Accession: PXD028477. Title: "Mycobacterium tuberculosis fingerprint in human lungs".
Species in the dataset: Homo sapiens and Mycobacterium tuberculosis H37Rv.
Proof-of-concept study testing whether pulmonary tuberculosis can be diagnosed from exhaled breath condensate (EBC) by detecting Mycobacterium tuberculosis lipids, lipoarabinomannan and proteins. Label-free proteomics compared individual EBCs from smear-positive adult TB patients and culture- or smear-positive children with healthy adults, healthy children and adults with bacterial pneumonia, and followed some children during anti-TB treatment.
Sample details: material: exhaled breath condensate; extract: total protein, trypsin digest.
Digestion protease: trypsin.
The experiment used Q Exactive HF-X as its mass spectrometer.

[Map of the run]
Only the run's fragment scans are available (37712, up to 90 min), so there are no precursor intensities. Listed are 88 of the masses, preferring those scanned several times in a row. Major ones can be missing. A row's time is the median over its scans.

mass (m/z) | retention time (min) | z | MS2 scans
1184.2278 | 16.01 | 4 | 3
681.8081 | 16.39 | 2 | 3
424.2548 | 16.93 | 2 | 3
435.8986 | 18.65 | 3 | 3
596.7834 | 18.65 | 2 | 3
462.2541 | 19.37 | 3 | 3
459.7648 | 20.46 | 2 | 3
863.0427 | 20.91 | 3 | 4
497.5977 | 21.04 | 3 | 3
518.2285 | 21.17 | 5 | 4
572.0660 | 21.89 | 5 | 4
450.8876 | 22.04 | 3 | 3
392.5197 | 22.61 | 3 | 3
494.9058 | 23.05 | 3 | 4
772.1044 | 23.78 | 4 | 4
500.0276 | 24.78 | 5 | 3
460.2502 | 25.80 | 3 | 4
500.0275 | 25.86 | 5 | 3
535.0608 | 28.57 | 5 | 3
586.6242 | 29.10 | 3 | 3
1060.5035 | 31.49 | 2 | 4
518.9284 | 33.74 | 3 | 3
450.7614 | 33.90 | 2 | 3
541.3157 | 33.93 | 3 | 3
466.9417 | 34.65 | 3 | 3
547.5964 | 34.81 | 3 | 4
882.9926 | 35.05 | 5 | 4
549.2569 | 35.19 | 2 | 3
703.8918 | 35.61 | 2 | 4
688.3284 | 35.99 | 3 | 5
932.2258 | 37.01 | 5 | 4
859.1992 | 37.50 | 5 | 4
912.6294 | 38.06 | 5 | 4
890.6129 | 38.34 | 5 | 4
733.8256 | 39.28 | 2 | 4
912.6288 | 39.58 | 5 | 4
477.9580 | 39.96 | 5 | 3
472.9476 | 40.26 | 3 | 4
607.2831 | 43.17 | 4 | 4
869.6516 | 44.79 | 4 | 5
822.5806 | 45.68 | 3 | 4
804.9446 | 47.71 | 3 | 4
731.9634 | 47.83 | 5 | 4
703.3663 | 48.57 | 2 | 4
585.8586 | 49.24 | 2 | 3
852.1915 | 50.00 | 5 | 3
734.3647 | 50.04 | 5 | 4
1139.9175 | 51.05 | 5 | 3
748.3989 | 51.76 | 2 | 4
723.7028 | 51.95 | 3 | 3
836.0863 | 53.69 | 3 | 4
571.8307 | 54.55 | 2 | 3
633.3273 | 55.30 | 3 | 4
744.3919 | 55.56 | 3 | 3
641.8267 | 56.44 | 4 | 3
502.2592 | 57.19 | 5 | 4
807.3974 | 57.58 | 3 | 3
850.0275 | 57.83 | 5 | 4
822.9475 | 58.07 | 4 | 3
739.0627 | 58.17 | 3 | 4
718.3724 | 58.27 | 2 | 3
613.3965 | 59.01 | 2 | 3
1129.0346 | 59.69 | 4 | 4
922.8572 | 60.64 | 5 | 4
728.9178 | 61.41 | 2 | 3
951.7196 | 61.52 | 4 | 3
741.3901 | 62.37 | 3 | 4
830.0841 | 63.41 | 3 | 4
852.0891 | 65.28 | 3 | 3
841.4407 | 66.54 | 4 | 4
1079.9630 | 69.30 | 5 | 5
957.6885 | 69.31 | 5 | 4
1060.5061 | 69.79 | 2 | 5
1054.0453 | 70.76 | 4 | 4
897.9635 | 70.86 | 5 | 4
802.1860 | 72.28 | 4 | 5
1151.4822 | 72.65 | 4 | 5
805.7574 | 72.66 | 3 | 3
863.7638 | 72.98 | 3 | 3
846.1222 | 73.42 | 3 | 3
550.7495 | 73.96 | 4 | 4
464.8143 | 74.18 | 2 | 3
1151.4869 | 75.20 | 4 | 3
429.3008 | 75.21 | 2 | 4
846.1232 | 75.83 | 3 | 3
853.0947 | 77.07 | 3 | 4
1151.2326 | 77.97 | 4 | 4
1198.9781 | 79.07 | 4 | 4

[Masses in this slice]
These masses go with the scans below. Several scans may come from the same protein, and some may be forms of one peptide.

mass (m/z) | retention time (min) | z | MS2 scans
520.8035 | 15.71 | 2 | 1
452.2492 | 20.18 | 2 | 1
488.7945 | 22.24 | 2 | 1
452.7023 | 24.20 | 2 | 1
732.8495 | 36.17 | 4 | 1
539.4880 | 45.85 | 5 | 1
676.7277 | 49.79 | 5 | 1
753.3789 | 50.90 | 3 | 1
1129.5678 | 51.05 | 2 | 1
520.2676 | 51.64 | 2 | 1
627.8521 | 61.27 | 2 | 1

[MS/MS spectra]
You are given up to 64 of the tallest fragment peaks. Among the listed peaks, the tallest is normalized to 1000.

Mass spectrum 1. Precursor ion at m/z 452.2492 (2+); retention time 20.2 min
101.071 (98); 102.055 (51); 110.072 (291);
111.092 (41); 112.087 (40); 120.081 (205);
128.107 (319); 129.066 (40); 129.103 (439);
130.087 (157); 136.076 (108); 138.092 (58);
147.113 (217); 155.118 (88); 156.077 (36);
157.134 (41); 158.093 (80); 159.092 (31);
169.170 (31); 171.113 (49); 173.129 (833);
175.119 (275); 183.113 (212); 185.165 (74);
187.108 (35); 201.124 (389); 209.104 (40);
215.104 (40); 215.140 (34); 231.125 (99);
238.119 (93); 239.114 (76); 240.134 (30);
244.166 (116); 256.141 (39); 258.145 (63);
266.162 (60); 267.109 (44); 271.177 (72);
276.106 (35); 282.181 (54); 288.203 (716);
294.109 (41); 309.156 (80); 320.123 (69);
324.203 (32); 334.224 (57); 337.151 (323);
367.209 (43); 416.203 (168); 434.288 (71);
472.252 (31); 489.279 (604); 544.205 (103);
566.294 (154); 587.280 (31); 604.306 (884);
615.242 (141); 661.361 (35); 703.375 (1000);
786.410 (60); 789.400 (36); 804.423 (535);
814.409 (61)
Peptide call: VTVDSNLR
Confidence: 99%
Assignments:
101.071 (98) (n/a); 102.055 (51) (n/a); 110.072 (291) (n/a);
111.092 (41) (n/a); 112.087 (40) (immonium R-NH3); 120.081 (205) (n/a);
128.107 (319) (n/a); 129.066 (40) (n/a); 129.103 (439) (n/a);
130.087 (157) (n/a); 136.076 (108) (n/a); 138.092 (58) (n/a);
147.113 (217) (n/a); 155.118 (88) (n/a); 156.077 (36) (n/a);
157.134 (41) (n/a); 158.093 (80) (y1-NH3); 159.092 (31) (n/a);
169.170 (31) (n/a); 171.113 (49) (n/a); 173.129 (833) (a2);
175.119 (275) (y1); 183.113 (212) (b2-H2O); 185.165 (74) (n/a);
187.108 (35) (internal-VD-CO); 201.124 (389) (b2); 209.104 (40) (n/a);
215.104 (40) (internal-VD); 215.140 (34) (n/a); 231.125 (99) (n/a);
238.119 (93) (n/a); 239.114 (76) (n/a); 240.134 (30) (n/a);
244.166 (116) (n/a); 256.141 (39) (n/a); 258.145 (63) (n/a);
266.162 (60) (n/a); 267.109 (44) (n/a); 271.177 (72) (y2-NH3);
276.106 (35) (n/a); 282.181 (54) (b3-H2O); 288.203 (716) (y2);
294.109 (41) (n/a); 309.156 (80) (n/a); 320.123 (69) (n/a);
324.203 (32) (n/a); 334.224 (57) (n/a); 337.151 (323) (n/a);
367.209 (43) (n/a); 416.203 (168) (n/a); 434.288 (71) (n/a);
472.252 (31) (y4-NH3); 489.279 (604) (y4); 544.205 (103) (n/a);
566.294 (154) (n/a); 587.280 (31) (y5-NH3); 604.306 (884) (y5);
615.242 (141) (n/a); 661.361 (35) (n/a); 703.375 (1000) (y6);
786.410 (60) (y7-H2O); 789.400 (36) (n/a); 804.423 (535) (y7);
814.409 (61) (n/a)

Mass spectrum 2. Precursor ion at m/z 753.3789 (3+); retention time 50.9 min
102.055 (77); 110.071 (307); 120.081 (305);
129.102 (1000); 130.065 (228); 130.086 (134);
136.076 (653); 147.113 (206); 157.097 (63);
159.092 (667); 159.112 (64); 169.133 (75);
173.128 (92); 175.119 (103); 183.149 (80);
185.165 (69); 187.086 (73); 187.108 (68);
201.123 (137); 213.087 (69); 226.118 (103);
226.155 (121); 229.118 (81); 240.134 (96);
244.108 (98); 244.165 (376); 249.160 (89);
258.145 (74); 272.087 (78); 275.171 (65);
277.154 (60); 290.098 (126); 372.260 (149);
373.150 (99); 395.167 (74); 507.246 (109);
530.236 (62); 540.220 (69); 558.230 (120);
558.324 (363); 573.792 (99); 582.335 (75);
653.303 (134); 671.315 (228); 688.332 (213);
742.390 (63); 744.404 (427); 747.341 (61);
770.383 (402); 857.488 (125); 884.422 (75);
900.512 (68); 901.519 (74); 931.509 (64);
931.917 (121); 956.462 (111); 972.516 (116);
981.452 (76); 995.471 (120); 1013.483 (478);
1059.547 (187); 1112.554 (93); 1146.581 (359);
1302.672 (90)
Peptide call: EGAHYLVWGVSSDLWGEKPK
Confidence: 99%
Assignments:
102.055 (77) (a1); 110.071 (307) (immonium H); 120.081 (305) (n/a);
129.102 (1000) (y1-H2O); 130.065 (228) (n/a); 130.086 (134) (y1-NH3);
136.076 (653) (immonium Y); 147.113 (206) (y1); 157.097 (63) (internal-GV);
159.092 (667) (immonium W); 159.112 (64) (internal-VS-CO); 169.133 (75) (n/a);
173.128 (92) (n/a); 175.119 (103) (n/a); 183.149 (80) (n/a);
185.165 (69) (n/a); 187.086 (73) (n/a); 187.108 (68) (internal-VS);
201.123 (137) (internal-DL-CO); 213.087 (69) (n/a); 226.118 (103) (n/a);
226.155 (121) (y2-H2O); 229.118 (81) (internal-DL); 240.134 (96) (internal-EK-H2O);
244.108 (98) (internal-WG); 244.165 (376) (y2); 249.160 (89) (internal-YL-CO);
258.145 (74) (internal-EK); 272.087 (78) (internal-SSD-H2O); 275.171 (65) (n/a);
277.154 (60) (internal-YL); 290.098 (126) (internal-SSD); 372.260 (149) (y3);
373.150 (99) (internal-WGE); 395.167 (74) (b4); 507.246 (109) (b9++);
530.236 (62) (a5); 540.220 (69) (b5-H2O); 558.230 (120) (b5);
558.324 (363) (y5); 573.792 (99) (y10++); 582.335 (75) (n/a);
653.303 (134) (b6-H2O); 671.315 (228) (b6); 688.332 (213) (n/a);
742.390 (63) (a7); 744.404 (427) (y6); 747.341 (61) (n/a);
770.383 (402) (b7); 857.488 (125) (y7); 884.422 (75) (n/a);
900.512 (68) (n/a); 901.519 (74) (n/a); 931.509 (64) (n/a);
931.917 (121) (n/a); 956.462 (111) (b8); 972.516 (116) (y8);
981.452 (76) (n/a); 995.471 (120) (b9-H2O); 1013.483 (478) (b9);
1059.547 (187) (y9); 1112.554 (93) (b10); 1146.581 (359) (y10);
1302.672 (90) (y12)

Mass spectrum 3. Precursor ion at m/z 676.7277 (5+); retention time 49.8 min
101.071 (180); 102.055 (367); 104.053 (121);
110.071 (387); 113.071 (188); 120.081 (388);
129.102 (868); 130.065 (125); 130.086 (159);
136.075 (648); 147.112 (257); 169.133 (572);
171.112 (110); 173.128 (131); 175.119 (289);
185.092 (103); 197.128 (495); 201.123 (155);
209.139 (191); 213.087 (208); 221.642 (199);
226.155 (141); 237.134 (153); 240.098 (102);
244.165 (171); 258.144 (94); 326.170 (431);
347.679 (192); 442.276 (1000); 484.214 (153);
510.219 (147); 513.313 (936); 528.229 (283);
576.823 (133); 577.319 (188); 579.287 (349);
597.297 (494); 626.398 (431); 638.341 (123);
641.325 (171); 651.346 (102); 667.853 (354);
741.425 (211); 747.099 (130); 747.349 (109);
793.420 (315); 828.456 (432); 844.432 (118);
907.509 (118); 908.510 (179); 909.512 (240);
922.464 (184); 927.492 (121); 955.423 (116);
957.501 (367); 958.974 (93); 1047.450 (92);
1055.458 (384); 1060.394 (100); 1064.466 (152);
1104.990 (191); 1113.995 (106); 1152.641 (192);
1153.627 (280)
Peptide call: SGTHTLPVEQGDMQGHFSMSVPVESDIAPVAR
Confidence: 90%
Assignments:
101.071 (180) (immonium Q); 102.055 (367) (immonium E); 104.053 (121) (immonium M);
110.071 (387) (immonium H); 113.071 (188) (n/a); 120.081 (388) (immonium F);
129.102 (868) (n/a); 130.065 (125) (n/a); 130.086 (159) (n/a);
136.075 (648) (n/a); 147.112 (257) (n/a); 169.133 (572) (internal-PV-CO);
171.112 (110) (internal-VA); 173.128 (131) (n/a); 175.119 (289) (y1);
185.092 (103) (n/a); 197.128 (495) (internal-PV); 201.123 (155) (n/a);
209.139 (191) (n/a); 213.087 (208) (n/a); 221.642 (199) (y4++);
226.155 (141) (n/a); 237.134 (153) (n/a); 240.098 (102) (n/a);
244.165 (171) (n/a); 258.144 (94) (n/a); 326.170 (431) (internal-PVE);
347.679 (192) (b7++); 442.276 (1000) (y4); 484.214 (153) (b5);
510.219 (147) (n/a); 513.313 (936) (y5); 528.229 (283) (internal-PVESD);
576.823 (133) (n/a); 577.319 (188) (y11++); 579.287 (349) (b6-H2O);
597.297 (494) (b6); 626.398 (431) (y6); 638.341 (123) (n/a);
641.325 (171) (n/a); 651.346 (102) (n/a); 667.853 (354) (n/a);
741.425 (211) (y7); 747.099 (130) (n/a); 747.349 (109) (n/a);
793.420 (315) (b8); 828.456 (432) (y8); 844.432 (118) (n/a);
907.509 (118) (n/a); 908.510 (179) (n/a); 909.512 (240) (n/a);
922.464 (184) (b9); 927.492 (121) (n/a); 955.423 (116) (b18++);
957.501 (367) (y9); 958.974 (93) (n/a); 1047.450 (92) (n/a);
1055.458 (384) (b20-H2O++); 1060.394 (100) (n/a); 1064.466 (152) (b20++);
1104.990 (191) (b21-H2O++); 1113.995 (106) (b21++); 1152.641 (192) (n/a);
1153.627 (280) (y11)

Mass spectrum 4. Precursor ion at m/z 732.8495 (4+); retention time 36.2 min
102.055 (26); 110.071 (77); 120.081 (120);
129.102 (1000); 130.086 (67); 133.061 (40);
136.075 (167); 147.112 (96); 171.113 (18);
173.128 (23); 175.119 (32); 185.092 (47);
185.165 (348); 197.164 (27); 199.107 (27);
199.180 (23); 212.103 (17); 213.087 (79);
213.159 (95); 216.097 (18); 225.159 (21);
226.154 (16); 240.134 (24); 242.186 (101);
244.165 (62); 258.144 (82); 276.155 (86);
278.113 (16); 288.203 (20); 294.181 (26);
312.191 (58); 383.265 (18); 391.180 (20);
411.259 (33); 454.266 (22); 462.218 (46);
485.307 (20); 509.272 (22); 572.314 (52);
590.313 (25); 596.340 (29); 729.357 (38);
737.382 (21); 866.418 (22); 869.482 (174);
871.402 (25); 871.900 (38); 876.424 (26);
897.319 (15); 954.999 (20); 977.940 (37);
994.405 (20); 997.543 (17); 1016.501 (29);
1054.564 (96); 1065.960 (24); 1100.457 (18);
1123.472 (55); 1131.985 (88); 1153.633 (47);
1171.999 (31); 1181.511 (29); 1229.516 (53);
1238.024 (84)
Peptide call: unassigned

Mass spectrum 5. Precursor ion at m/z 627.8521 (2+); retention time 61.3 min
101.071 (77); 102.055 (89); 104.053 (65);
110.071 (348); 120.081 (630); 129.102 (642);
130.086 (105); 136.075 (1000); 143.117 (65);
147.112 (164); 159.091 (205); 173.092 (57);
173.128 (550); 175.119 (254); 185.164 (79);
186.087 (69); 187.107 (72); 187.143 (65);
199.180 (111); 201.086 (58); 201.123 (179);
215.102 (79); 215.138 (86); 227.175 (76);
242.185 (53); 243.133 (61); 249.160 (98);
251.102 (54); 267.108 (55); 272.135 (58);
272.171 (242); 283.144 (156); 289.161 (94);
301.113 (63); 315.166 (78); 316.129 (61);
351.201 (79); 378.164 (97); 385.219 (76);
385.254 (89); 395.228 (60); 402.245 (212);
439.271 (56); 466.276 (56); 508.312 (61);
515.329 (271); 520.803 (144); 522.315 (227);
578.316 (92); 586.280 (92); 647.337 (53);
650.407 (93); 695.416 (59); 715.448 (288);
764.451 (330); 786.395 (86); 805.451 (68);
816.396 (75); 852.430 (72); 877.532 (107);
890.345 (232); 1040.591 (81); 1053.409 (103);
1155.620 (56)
Peptide call: VDYINKHLPR
Confidence: 99%
Assignments:
101.071 (77) (n/a); 102.055 (89) (n/a); 104.053 (65) (n/a);
110.071 (348) (immonium H); 120.081 (630) (n/a); 129.102 (642) (n/a);
130.086 (105) (n/a); 136.075 (1000) (immonium Y); 143.117 (65) (n/a);
147.112 (164) (n/a); 159.091 (205) (n/a); 173.092 (57) (n/a);
173.128 (550) (n/a); 175.119 (254) (y1); 185.164 (79) (n/a);
186.087 (69) (n/a); 187.107 (72) (a2); 187.143 (65) (n/a);
199.180 (111) (n/a); 201.086 (58) (n/a); 201.123 (179) (n/a);
215.102 (79) (b2); 215.138 (86) (n/a); 227.175 (76) (n/a);
242.185 (53) (n/a); 243.133 (61) (n/a); 249.160 (98) (n/a);
251.102 (54) (n/a); 267.108 (55) (n/a); 272.135 (58) (n/a);
272.171 (242) (y2); 283.144 (156) (n/a); 289.161 (94) (n/a);
301.113 (63) (n/a); 315.166 (78) (n/a); 316.129 (61) (n/a);
351.201 (79) (n/a); 378.164 (97) (b3); 385.219 (76) (n/a);
385.254 (89) (y3); 395.228 (60) (n/a); 402.245 (212) (n/a);
439.271 (56) (y7++); 466.276 (56) (n/a); 508.312 (61) (n/a);
515.329 (271) (n/a); 520.803 (144) (y8++); 522.315 (227) (y4);
578.316 (92) (y9++); 586.280 (92) (n/a); 647.337 (53) (n/a);
650.407 (93) (y5); 695.416 (59) (n/a); 715.448 (288) (n/a);
764.451 (330) (y6); 786.395 (86) (n/a); 805.451 (68) (n/a);
816.396 (75) (n/a); 852.430 (72) (b7-H2O); 877.532 (107) (y7);
890.345 (232) (n/a); 1040.591 (81) (y8); 1053.409 (103) (n/a);
1155.620 (56) (y9)

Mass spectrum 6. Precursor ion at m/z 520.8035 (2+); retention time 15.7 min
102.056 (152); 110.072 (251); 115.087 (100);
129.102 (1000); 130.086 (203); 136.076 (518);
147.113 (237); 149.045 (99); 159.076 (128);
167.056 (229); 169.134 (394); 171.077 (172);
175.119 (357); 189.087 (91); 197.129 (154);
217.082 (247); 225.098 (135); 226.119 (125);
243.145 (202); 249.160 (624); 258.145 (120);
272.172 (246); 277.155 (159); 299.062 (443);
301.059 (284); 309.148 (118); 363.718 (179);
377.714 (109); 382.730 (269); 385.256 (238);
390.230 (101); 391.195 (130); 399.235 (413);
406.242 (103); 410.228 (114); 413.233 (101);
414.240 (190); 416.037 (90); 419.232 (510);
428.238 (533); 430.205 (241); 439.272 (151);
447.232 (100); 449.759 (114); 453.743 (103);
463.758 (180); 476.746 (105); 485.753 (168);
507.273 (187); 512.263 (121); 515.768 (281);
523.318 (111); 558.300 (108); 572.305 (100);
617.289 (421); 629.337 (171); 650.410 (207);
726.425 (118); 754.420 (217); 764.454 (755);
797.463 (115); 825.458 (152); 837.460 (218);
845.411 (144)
Against scan 5, the neutral mass is about 214.10 Da lighter. The peaks in common include that scan's y1, y2, y3, y5, y6 and y7++.
Peptide call: YINKHLPR
Confidence: 98%
Assignments:
102.056 (152) (n/a); 110.072 (251) (immonium H); 115.087 (100) (n/a);
129.102 (1000) (n/a); 130.086 (203) (n/a); 136.076 (518) (immonium Y);
147.113 (237) (n/a); 149.045 (99) (n/a); 159.076 (128) (n/a);
167.056 (229) (n/a); 169.134 (394) (n/a); 171.077 (172) (n/a);
175.119 (357) (y1); 189.087 (91) (n/a); 197.129 (154) (n/a);
217.082 (247) (n/a); 225.098 (135) (n/a); 226.119 (125) (n/a);
243.145 (202) (n/a); 249.160 (624) (a2); 258.145 (120) (n/a);
272.172 (246) (y2); 277.155 (159) (b2); 299.062 (443) (n/a);
301.059 (284) (n/a); 309.148 (118) (n/a); 363.718 (179) (n/a);
377.714 (109) (n/a); 382.730 (269) (y6++); 385.256 (238) (y3);
390.230 (101) (n/a); 391.195 (130) (b3); 399.235 (413) (n/a);
406.242 (103) (n/a); 410.228 (114) (n/a); 413.233 (101) (n/a);
414.240 (190) (n/a); 416.037 (90) (n/a); 419.232 (510) (n/a);
428.238 (533) (n/a); 430.205 (241) (n/a); 439.272 (151) (y7++);
447.232 (100) (n/a); 449.759 (114) (n/a); 453.743 (103) (n/a);
463.758 (180) (n/a); 476.746 (105) (n/a); 485.753 (168) (n/a);
507.273 (187) (n/a); 512.263 (121) (n/a); 515.768 (281) (n/a);
523.318 (111) (n/a); 558.300 (108) (n/a); 572.305 (100) (n/a);
617.289 (421) (n/a); 629.337 (171) (n/a); 650.410 (207) (y5);
726.425 (118) (n/a); 754.420 (217) (n/a); 764.454 (755) (y6);
797.463 (115) (n/a); 825.458 (152) (n/a); 837.460 (218) (n/a);
845.411 (144) (n/a)

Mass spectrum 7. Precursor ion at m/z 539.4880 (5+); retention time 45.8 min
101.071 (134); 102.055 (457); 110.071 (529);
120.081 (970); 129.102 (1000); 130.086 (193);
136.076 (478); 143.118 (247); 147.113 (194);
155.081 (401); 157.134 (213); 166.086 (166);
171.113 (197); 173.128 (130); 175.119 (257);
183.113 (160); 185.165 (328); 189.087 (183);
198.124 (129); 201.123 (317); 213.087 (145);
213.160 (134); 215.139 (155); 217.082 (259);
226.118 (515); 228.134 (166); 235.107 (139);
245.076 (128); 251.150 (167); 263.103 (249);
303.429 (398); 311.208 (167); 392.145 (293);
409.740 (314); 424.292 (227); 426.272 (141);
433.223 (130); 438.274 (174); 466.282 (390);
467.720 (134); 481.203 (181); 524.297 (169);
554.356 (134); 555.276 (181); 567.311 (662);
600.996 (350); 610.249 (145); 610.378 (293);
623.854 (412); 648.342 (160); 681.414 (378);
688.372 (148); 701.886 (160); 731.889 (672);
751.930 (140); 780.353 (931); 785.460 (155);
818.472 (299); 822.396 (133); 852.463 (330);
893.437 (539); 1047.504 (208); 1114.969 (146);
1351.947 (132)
Peptide call: AVEHLDDLPGALSELSDLHAHK[+57.0215]LR
Confidence: 45%
Other contenders: AVEHLDDLPGALSELSDLHAH[+57.0215]KLR, probability 30%
Assignments (first sequence):
101.071 (134) (n/a); 102.055 (457) (immonium E); 110.071 (529) (immonium H);
120.081 (970) (n/a); 129.102 (1000) (n/a); 130.086 (193) (n/a);
136.076 (478) (n/a); 143.118 (247) (a2); 147.113 (194) (n/a);
155.081 (401) (n/a); 157.134 (213) (n/a); 166.086 (166) (n/a);
171.113 (197) (b2); 173.128 (130) (n/a); 175.119 (257) (y1);
183.113 (160) (n/a); 185.165 (328) (n/a); 189.087 (183) (n/a);
198.124 (129) (n/a); 201.123 (317) (n/a); 213.087 (145) (n/a);
213.160 (134) (n/a); 215.139 (155) (n/a); 217.082 (259) (n/a);
226.118 (515) (internal-PGA); 228.134 (166) (n/a); 235.107 (139) (n/a);
245.076 (128) (n/a); 251.150 (167) (n/a); 263.103 (249) (n/a);
303.429 (398) (n/a); 311.208 (167) (n/a); 392.145 (293) (n/a);
409.740 (314) (y6++); 424.292 (227) (n/a); 426.272 (141) (n/a);
433.223 (130) (n/a); 438.274 (174) (n/a); 466.282 (390) (y7++);
467.720 (134) (n/a); 481.203 (181) (internal-HLDD); 524.297 (169) (n/a);
554.356 (134) (n/a); 555.276 (181) (internal-PGALSE); 567.311 (662) (y9++);
600.996 (350) (y16+++); 610.249 (145) (n/a); 610.378 (293) (y4);
623.854 (412) (y10++); 648.342 (160) (n/a); 681.414 (378) (y5);
688.372 (148) (y11++); 701.886 (160) (n/a); 731.889 (672) (y12++);
751.930 (140) (n/a); 780.353 (931) (b7); 785.460 (155) (n/a);
818.472 (299) (y6); 822.396 (133) (n/a); 852.463 (330) (y15++);
893.437 (539) (b8); 1047.504 (208) (b10); 1114.969 (146) (n/a);
1351.947 (132) (n/a)

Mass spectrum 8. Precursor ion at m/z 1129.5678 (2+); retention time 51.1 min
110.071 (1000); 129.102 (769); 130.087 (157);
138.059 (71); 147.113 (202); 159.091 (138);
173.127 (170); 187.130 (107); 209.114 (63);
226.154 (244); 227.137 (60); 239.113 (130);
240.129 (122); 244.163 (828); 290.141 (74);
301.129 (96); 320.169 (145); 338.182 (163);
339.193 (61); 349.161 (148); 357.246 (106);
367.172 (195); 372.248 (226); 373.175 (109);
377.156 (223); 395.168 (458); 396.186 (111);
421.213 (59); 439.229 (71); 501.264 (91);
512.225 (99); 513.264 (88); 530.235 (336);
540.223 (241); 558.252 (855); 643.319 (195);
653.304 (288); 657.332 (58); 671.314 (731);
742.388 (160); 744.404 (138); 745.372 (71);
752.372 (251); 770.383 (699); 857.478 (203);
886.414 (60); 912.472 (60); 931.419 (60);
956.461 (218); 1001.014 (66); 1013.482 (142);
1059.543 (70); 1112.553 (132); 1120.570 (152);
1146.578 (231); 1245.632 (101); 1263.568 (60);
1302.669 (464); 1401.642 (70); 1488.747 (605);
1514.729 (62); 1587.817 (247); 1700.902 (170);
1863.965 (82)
Same neutral mass as scan 2, at another charge and at about the same time. Recurring here: scan 2's b9, b10, y1, y2, y6, y9, y10 and y12.
Peptide call: EGAHYLVWGVSSDLWGEKPK
Confidence: 99%
Assignments:
110.071 (1000) (immonium H); 129.102 (769) (y1-H2O); 130.087 (157) (y1-NH3);
138.059 (71) (n/a); 147.113 (202) (y1); 159.091 (138) (immonium W);
173.127 (170) (n/a); 187.130 (107) (n/a); 209.114 (63) (n/a);
226.154 (244) (y2-H2O); 227.137 (60) (y2-NH3); 239.113 (130) (n/a);
240.129 (122) (n/a); 244.163 (828) (y2); 290.141 (74) (n/a);
301.129 (96) (internal-HY); 320.169 (145) (n/a); 338.182 (163) (n/a);
339.193 (61) (n/a); 349.161 (148) (n/a); 357.246 (106) (n/a);
367.172 (195) (a4); 372.248 (226) (n/a); 373.175 (109) (n/a);
377.156 (223) (b4-H2O); 395.168 (458) (b4); 396.186 (111) (n/a);
421.213 (59) (n/a); 439.229 (71) (n/a); 501.264 (91) (n/a);
512.225 (99) (n/a); 513.264 (88) (n/a); 530.235 (336) (n/a);
540.223 (241) (b5-H2O); 558.252 (855) (n/a); 643.319 (195) (y12-NH3++);
653.304 (288) (b6-H2O); 657.332 (58) (n/a); 671.314 (731) (b6);
742.388 (160) (a7); 744.404 (138) (y6); 745.372 (71) (n/a);
752.372 (251) (b7-H2O); 770.383 (699) (b7); 857.478 (203) (n/a);
886.414 (60) (n/a); 912.472 (60) (n/a); 931.419 (60) (n/a);
956.461 (218) (b8); 1001.014 (66) (y17++); 1013.482 (142) (b9);
1059.543 (70) (y9); 1112.553 (132) (b10); 1120.570 (152) (prec-H2O++);
1146.578 (231) (y10); 1245.632 (101) (n/a); 1263.568 (60) (n/a);
1302.669 (464) (y12); 1401.642 (70) (b13); 1488.747 (605) (y13);
1514.729 (62) (b14); 1587.817 (247) (y14); 1700.902 (170) (y15);
1863.965 (82) (y16)

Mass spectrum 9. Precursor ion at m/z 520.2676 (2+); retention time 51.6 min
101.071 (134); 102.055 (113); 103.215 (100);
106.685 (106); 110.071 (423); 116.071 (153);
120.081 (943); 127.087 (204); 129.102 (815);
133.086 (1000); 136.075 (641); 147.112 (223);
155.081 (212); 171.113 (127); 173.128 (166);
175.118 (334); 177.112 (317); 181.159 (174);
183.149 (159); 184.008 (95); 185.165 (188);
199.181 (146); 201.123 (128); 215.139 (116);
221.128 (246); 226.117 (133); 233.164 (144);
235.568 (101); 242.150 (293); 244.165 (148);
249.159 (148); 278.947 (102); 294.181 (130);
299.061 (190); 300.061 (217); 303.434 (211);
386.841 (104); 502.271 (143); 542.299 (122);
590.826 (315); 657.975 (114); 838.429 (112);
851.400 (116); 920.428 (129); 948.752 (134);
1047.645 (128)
Peptide call: not identified

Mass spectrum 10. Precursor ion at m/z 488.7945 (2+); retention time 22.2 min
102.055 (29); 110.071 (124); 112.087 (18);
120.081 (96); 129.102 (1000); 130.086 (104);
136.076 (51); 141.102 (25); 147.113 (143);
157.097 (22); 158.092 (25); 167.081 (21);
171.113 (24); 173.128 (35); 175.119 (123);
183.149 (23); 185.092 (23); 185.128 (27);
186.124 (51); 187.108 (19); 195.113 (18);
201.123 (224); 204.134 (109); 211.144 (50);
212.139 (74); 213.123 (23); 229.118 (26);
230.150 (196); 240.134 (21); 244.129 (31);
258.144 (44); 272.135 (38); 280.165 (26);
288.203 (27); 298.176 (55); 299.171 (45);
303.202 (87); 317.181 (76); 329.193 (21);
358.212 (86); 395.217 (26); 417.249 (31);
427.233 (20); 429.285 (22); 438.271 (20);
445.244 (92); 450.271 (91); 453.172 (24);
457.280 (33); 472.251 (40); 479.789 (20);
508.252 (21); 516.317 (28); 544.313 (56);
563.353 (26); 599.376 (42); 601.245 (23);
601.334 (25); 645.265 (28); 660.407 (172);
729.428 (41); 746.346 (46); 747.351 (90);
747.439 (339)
Peptide call: TKSPLFVGK
Confidence: 99%
Assignments:
102.055 (29) (n/a); 110.071 (124) (n/a); 112.087 (18) (n/a);
120.081 (96) (immonium F); 129.102 (1000) (y1-H2O); 130.086 (104) (y1-NH3);
136.076 (51) (n/a); 141.102 (25) (n/a); 147.113 (143) (y1);
157.097 (22) (n/a); 158.092 (25) (n/a); 167.081 (21) (n/a);
171.113 (24) (n/a); 173.128 (35) (n/a); 175.119 (123) (n/a);
183.149 (23) (n/a); 185.092 (23) (n/a); 185.128 (27) (n/a);
186.124 (51) (y2-H2O); 187.108 (19) (y2-NH3); 195.113 (18) (n/a);
201.123 (224) (n/a); 204.134 (109) (y2); 211.144 (50) (n/a);
212.139 (74) (b2-H2O); 213.123 (23) (b2-NH3); 229.118 (26) (n/a);
230.150 (196) (b2); 240.134 (21) (n/a); 244.129 (31) (n/a);
258.144 (44) (n/a); 272.135 (38) (n/a); 280.165 (26) (internal-SPL-H2O);
288.203 (27) (n/a); 298.176 (55) (internal-SPL); 299.171 (45) (b3-H2O);
303.202 (87) (y3); 317.181 (76) (b3); 329.193 (21) (n/a);
358.212 (86) (internal-PLF); 395.217 (26) (n/a); 417.249 (31) (internal-LFVG);
427.233 (20) (n/a); 429.285 (22) (n/a); 438.271 (20) (y8++);
445.244 (92) (internal-SPLF); 450.271 (91) (y4); 453.172 (24) (n/a);
457.280 (33) (internal-PLFV); 472.251 (40) (n/a); 479.789 (20) (prec-H2O++);
508.252 (21) (n/a); 516.317 (28) (n/a); 544.313 (56) (n/a);
563.353 (26) (y5); 599.376 (42) (n/a); 601.245 (23) (n/a);
601.334 (25) (n/a); 645.265 (28) (n/a); 660.407 (172) (y6);
729.428 (41) (y7-H2O); 746.346 (46) (n/a); 747.351 (90) (n/a);
747.439 (339) (y7)

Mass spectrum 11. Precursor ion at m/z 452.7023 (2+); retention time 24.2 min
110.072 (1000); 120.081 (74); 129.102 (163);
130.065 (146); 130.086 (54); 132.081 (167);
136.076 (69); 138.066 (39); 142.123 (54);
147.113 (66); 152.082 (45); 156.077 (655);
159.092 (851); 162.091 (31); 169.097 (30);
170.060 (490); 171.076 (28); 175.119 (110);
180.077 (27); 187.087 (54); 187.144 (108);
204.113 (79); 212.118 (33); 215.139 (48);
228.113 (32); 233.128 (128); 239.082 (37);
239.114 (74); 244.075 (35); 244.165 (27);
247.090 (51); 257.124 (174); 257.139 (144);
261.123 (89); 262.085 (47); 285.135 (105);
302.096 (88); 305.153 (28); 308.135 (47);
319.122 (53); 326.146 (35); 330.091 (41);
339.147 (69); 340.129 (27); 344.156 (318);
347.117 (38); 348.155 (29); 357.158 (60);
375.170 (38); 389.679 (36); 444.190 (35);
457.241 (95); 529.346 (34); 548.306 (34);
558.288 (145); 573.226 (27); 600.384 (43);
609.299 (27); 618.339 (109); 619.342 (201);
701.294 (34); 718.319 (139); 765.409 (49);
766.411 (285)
Peptide call: WC[+57.0215]TISTH
Confidence: 99%
Assignments:
110.072 (1000) (immonium H); 120.081 (74) (n/a); 129.102 (163) (n/a);
130.065 (146) (n/a); 130.086 (54) (n/a); 132.081 (167) (n/a);
136.076 (69) (n/a); 138.066 (39) (y1-H2O); 142.123 (54) (n/a);
147.113 (66) (n/a); 152.082 (45) (n/a); 156.077 (655) (y1);
159.092 (851) (immonium W); 162.091 (31) (n/a); 169.097 (30) (n/a);
170.060 (490) (n/a); 171.076 (28) (n/a); 175.119 (110) (n/a);
180.077 (27) (n/a); 187.087 (54) (n/a); 187.144 (108) (internal-TI-CO);
204.113 (79) (n/a); 212.118 (33) (n/a); 215.139 (48) (internal-TI);
228.113 (32) (n/a); 233.128 (128) (n/a); 239.082 (37) (n/a);
239.114 (74) (y2-H2O); 244.075 (35) (internal-C[+57.0215]T-H2O); 244.165 (27) (n/a);
247.090 (51) (n/a); 257.124 (174) (y2); 257.139 (144) (n/a);
261.123 (89) (n/a); 262.085 (47) (internal-C[+57.0215]T); 285.135 (105) (n/a);
302.096 (88) (n/a); 305.153 (28) (n/a); 308.135 (47) (n/a);
319.122 (53) (a2); 326.146 (35) (y3-H2O); 330.091 (41) (n/a);
339.147 (69) (n/a); 340.129 (27) (n/a); 344.156 (318) (y3);
347.117 (38) (b2); 348.155 (29) (n/a); 357.158 (60) (internal-C[+57.0215]TI-H2O);
375.170 (38) (internal-C[+57.0215]TI); 389.679 (36) (n/a); 444.190 (35) (prec-NH3++);
457.241 (95) (y4); 529.346 (34) (n/a); 548.306 (34) (n/a);
558.288 (145) (y5); 573.226 (27) (n/a); 600.384 (43) (n/a);
609.299 (27) (n/a); 618.339 (109) (n/a); 619.342 (201) (n/a);
701.294 (34) (n/a); 718.319 (139) (y6); 765.409 (49) (n/a);
766.411 (285) (n/a)

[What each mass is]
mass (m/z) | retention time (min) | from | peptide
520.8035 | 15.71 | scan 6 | YINKHLPR
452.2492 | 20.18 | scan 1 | VTVDSNLR
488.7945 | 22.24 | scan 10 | TKSPLFVGK
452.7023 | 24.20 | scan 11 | WC[+57.0215]TISTH
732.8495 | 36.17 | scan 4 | unknown
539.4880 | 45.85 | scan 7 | AVEHLDDLPGALSELSDLHAHK[+57.0215]LR (only a guess)
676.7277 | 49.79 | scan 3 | SGTHTLPVEQGDMQGHFSMSVPVESDIAPVAR
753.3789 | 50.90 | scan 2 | EGAHYLVWGVSSDLWGEKPK
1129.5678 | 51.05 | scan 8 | EGAHYLVWGVSSDLWGEKPK
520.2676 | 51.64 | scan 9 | unknown
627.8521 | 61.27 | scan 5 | VDYINKHLPR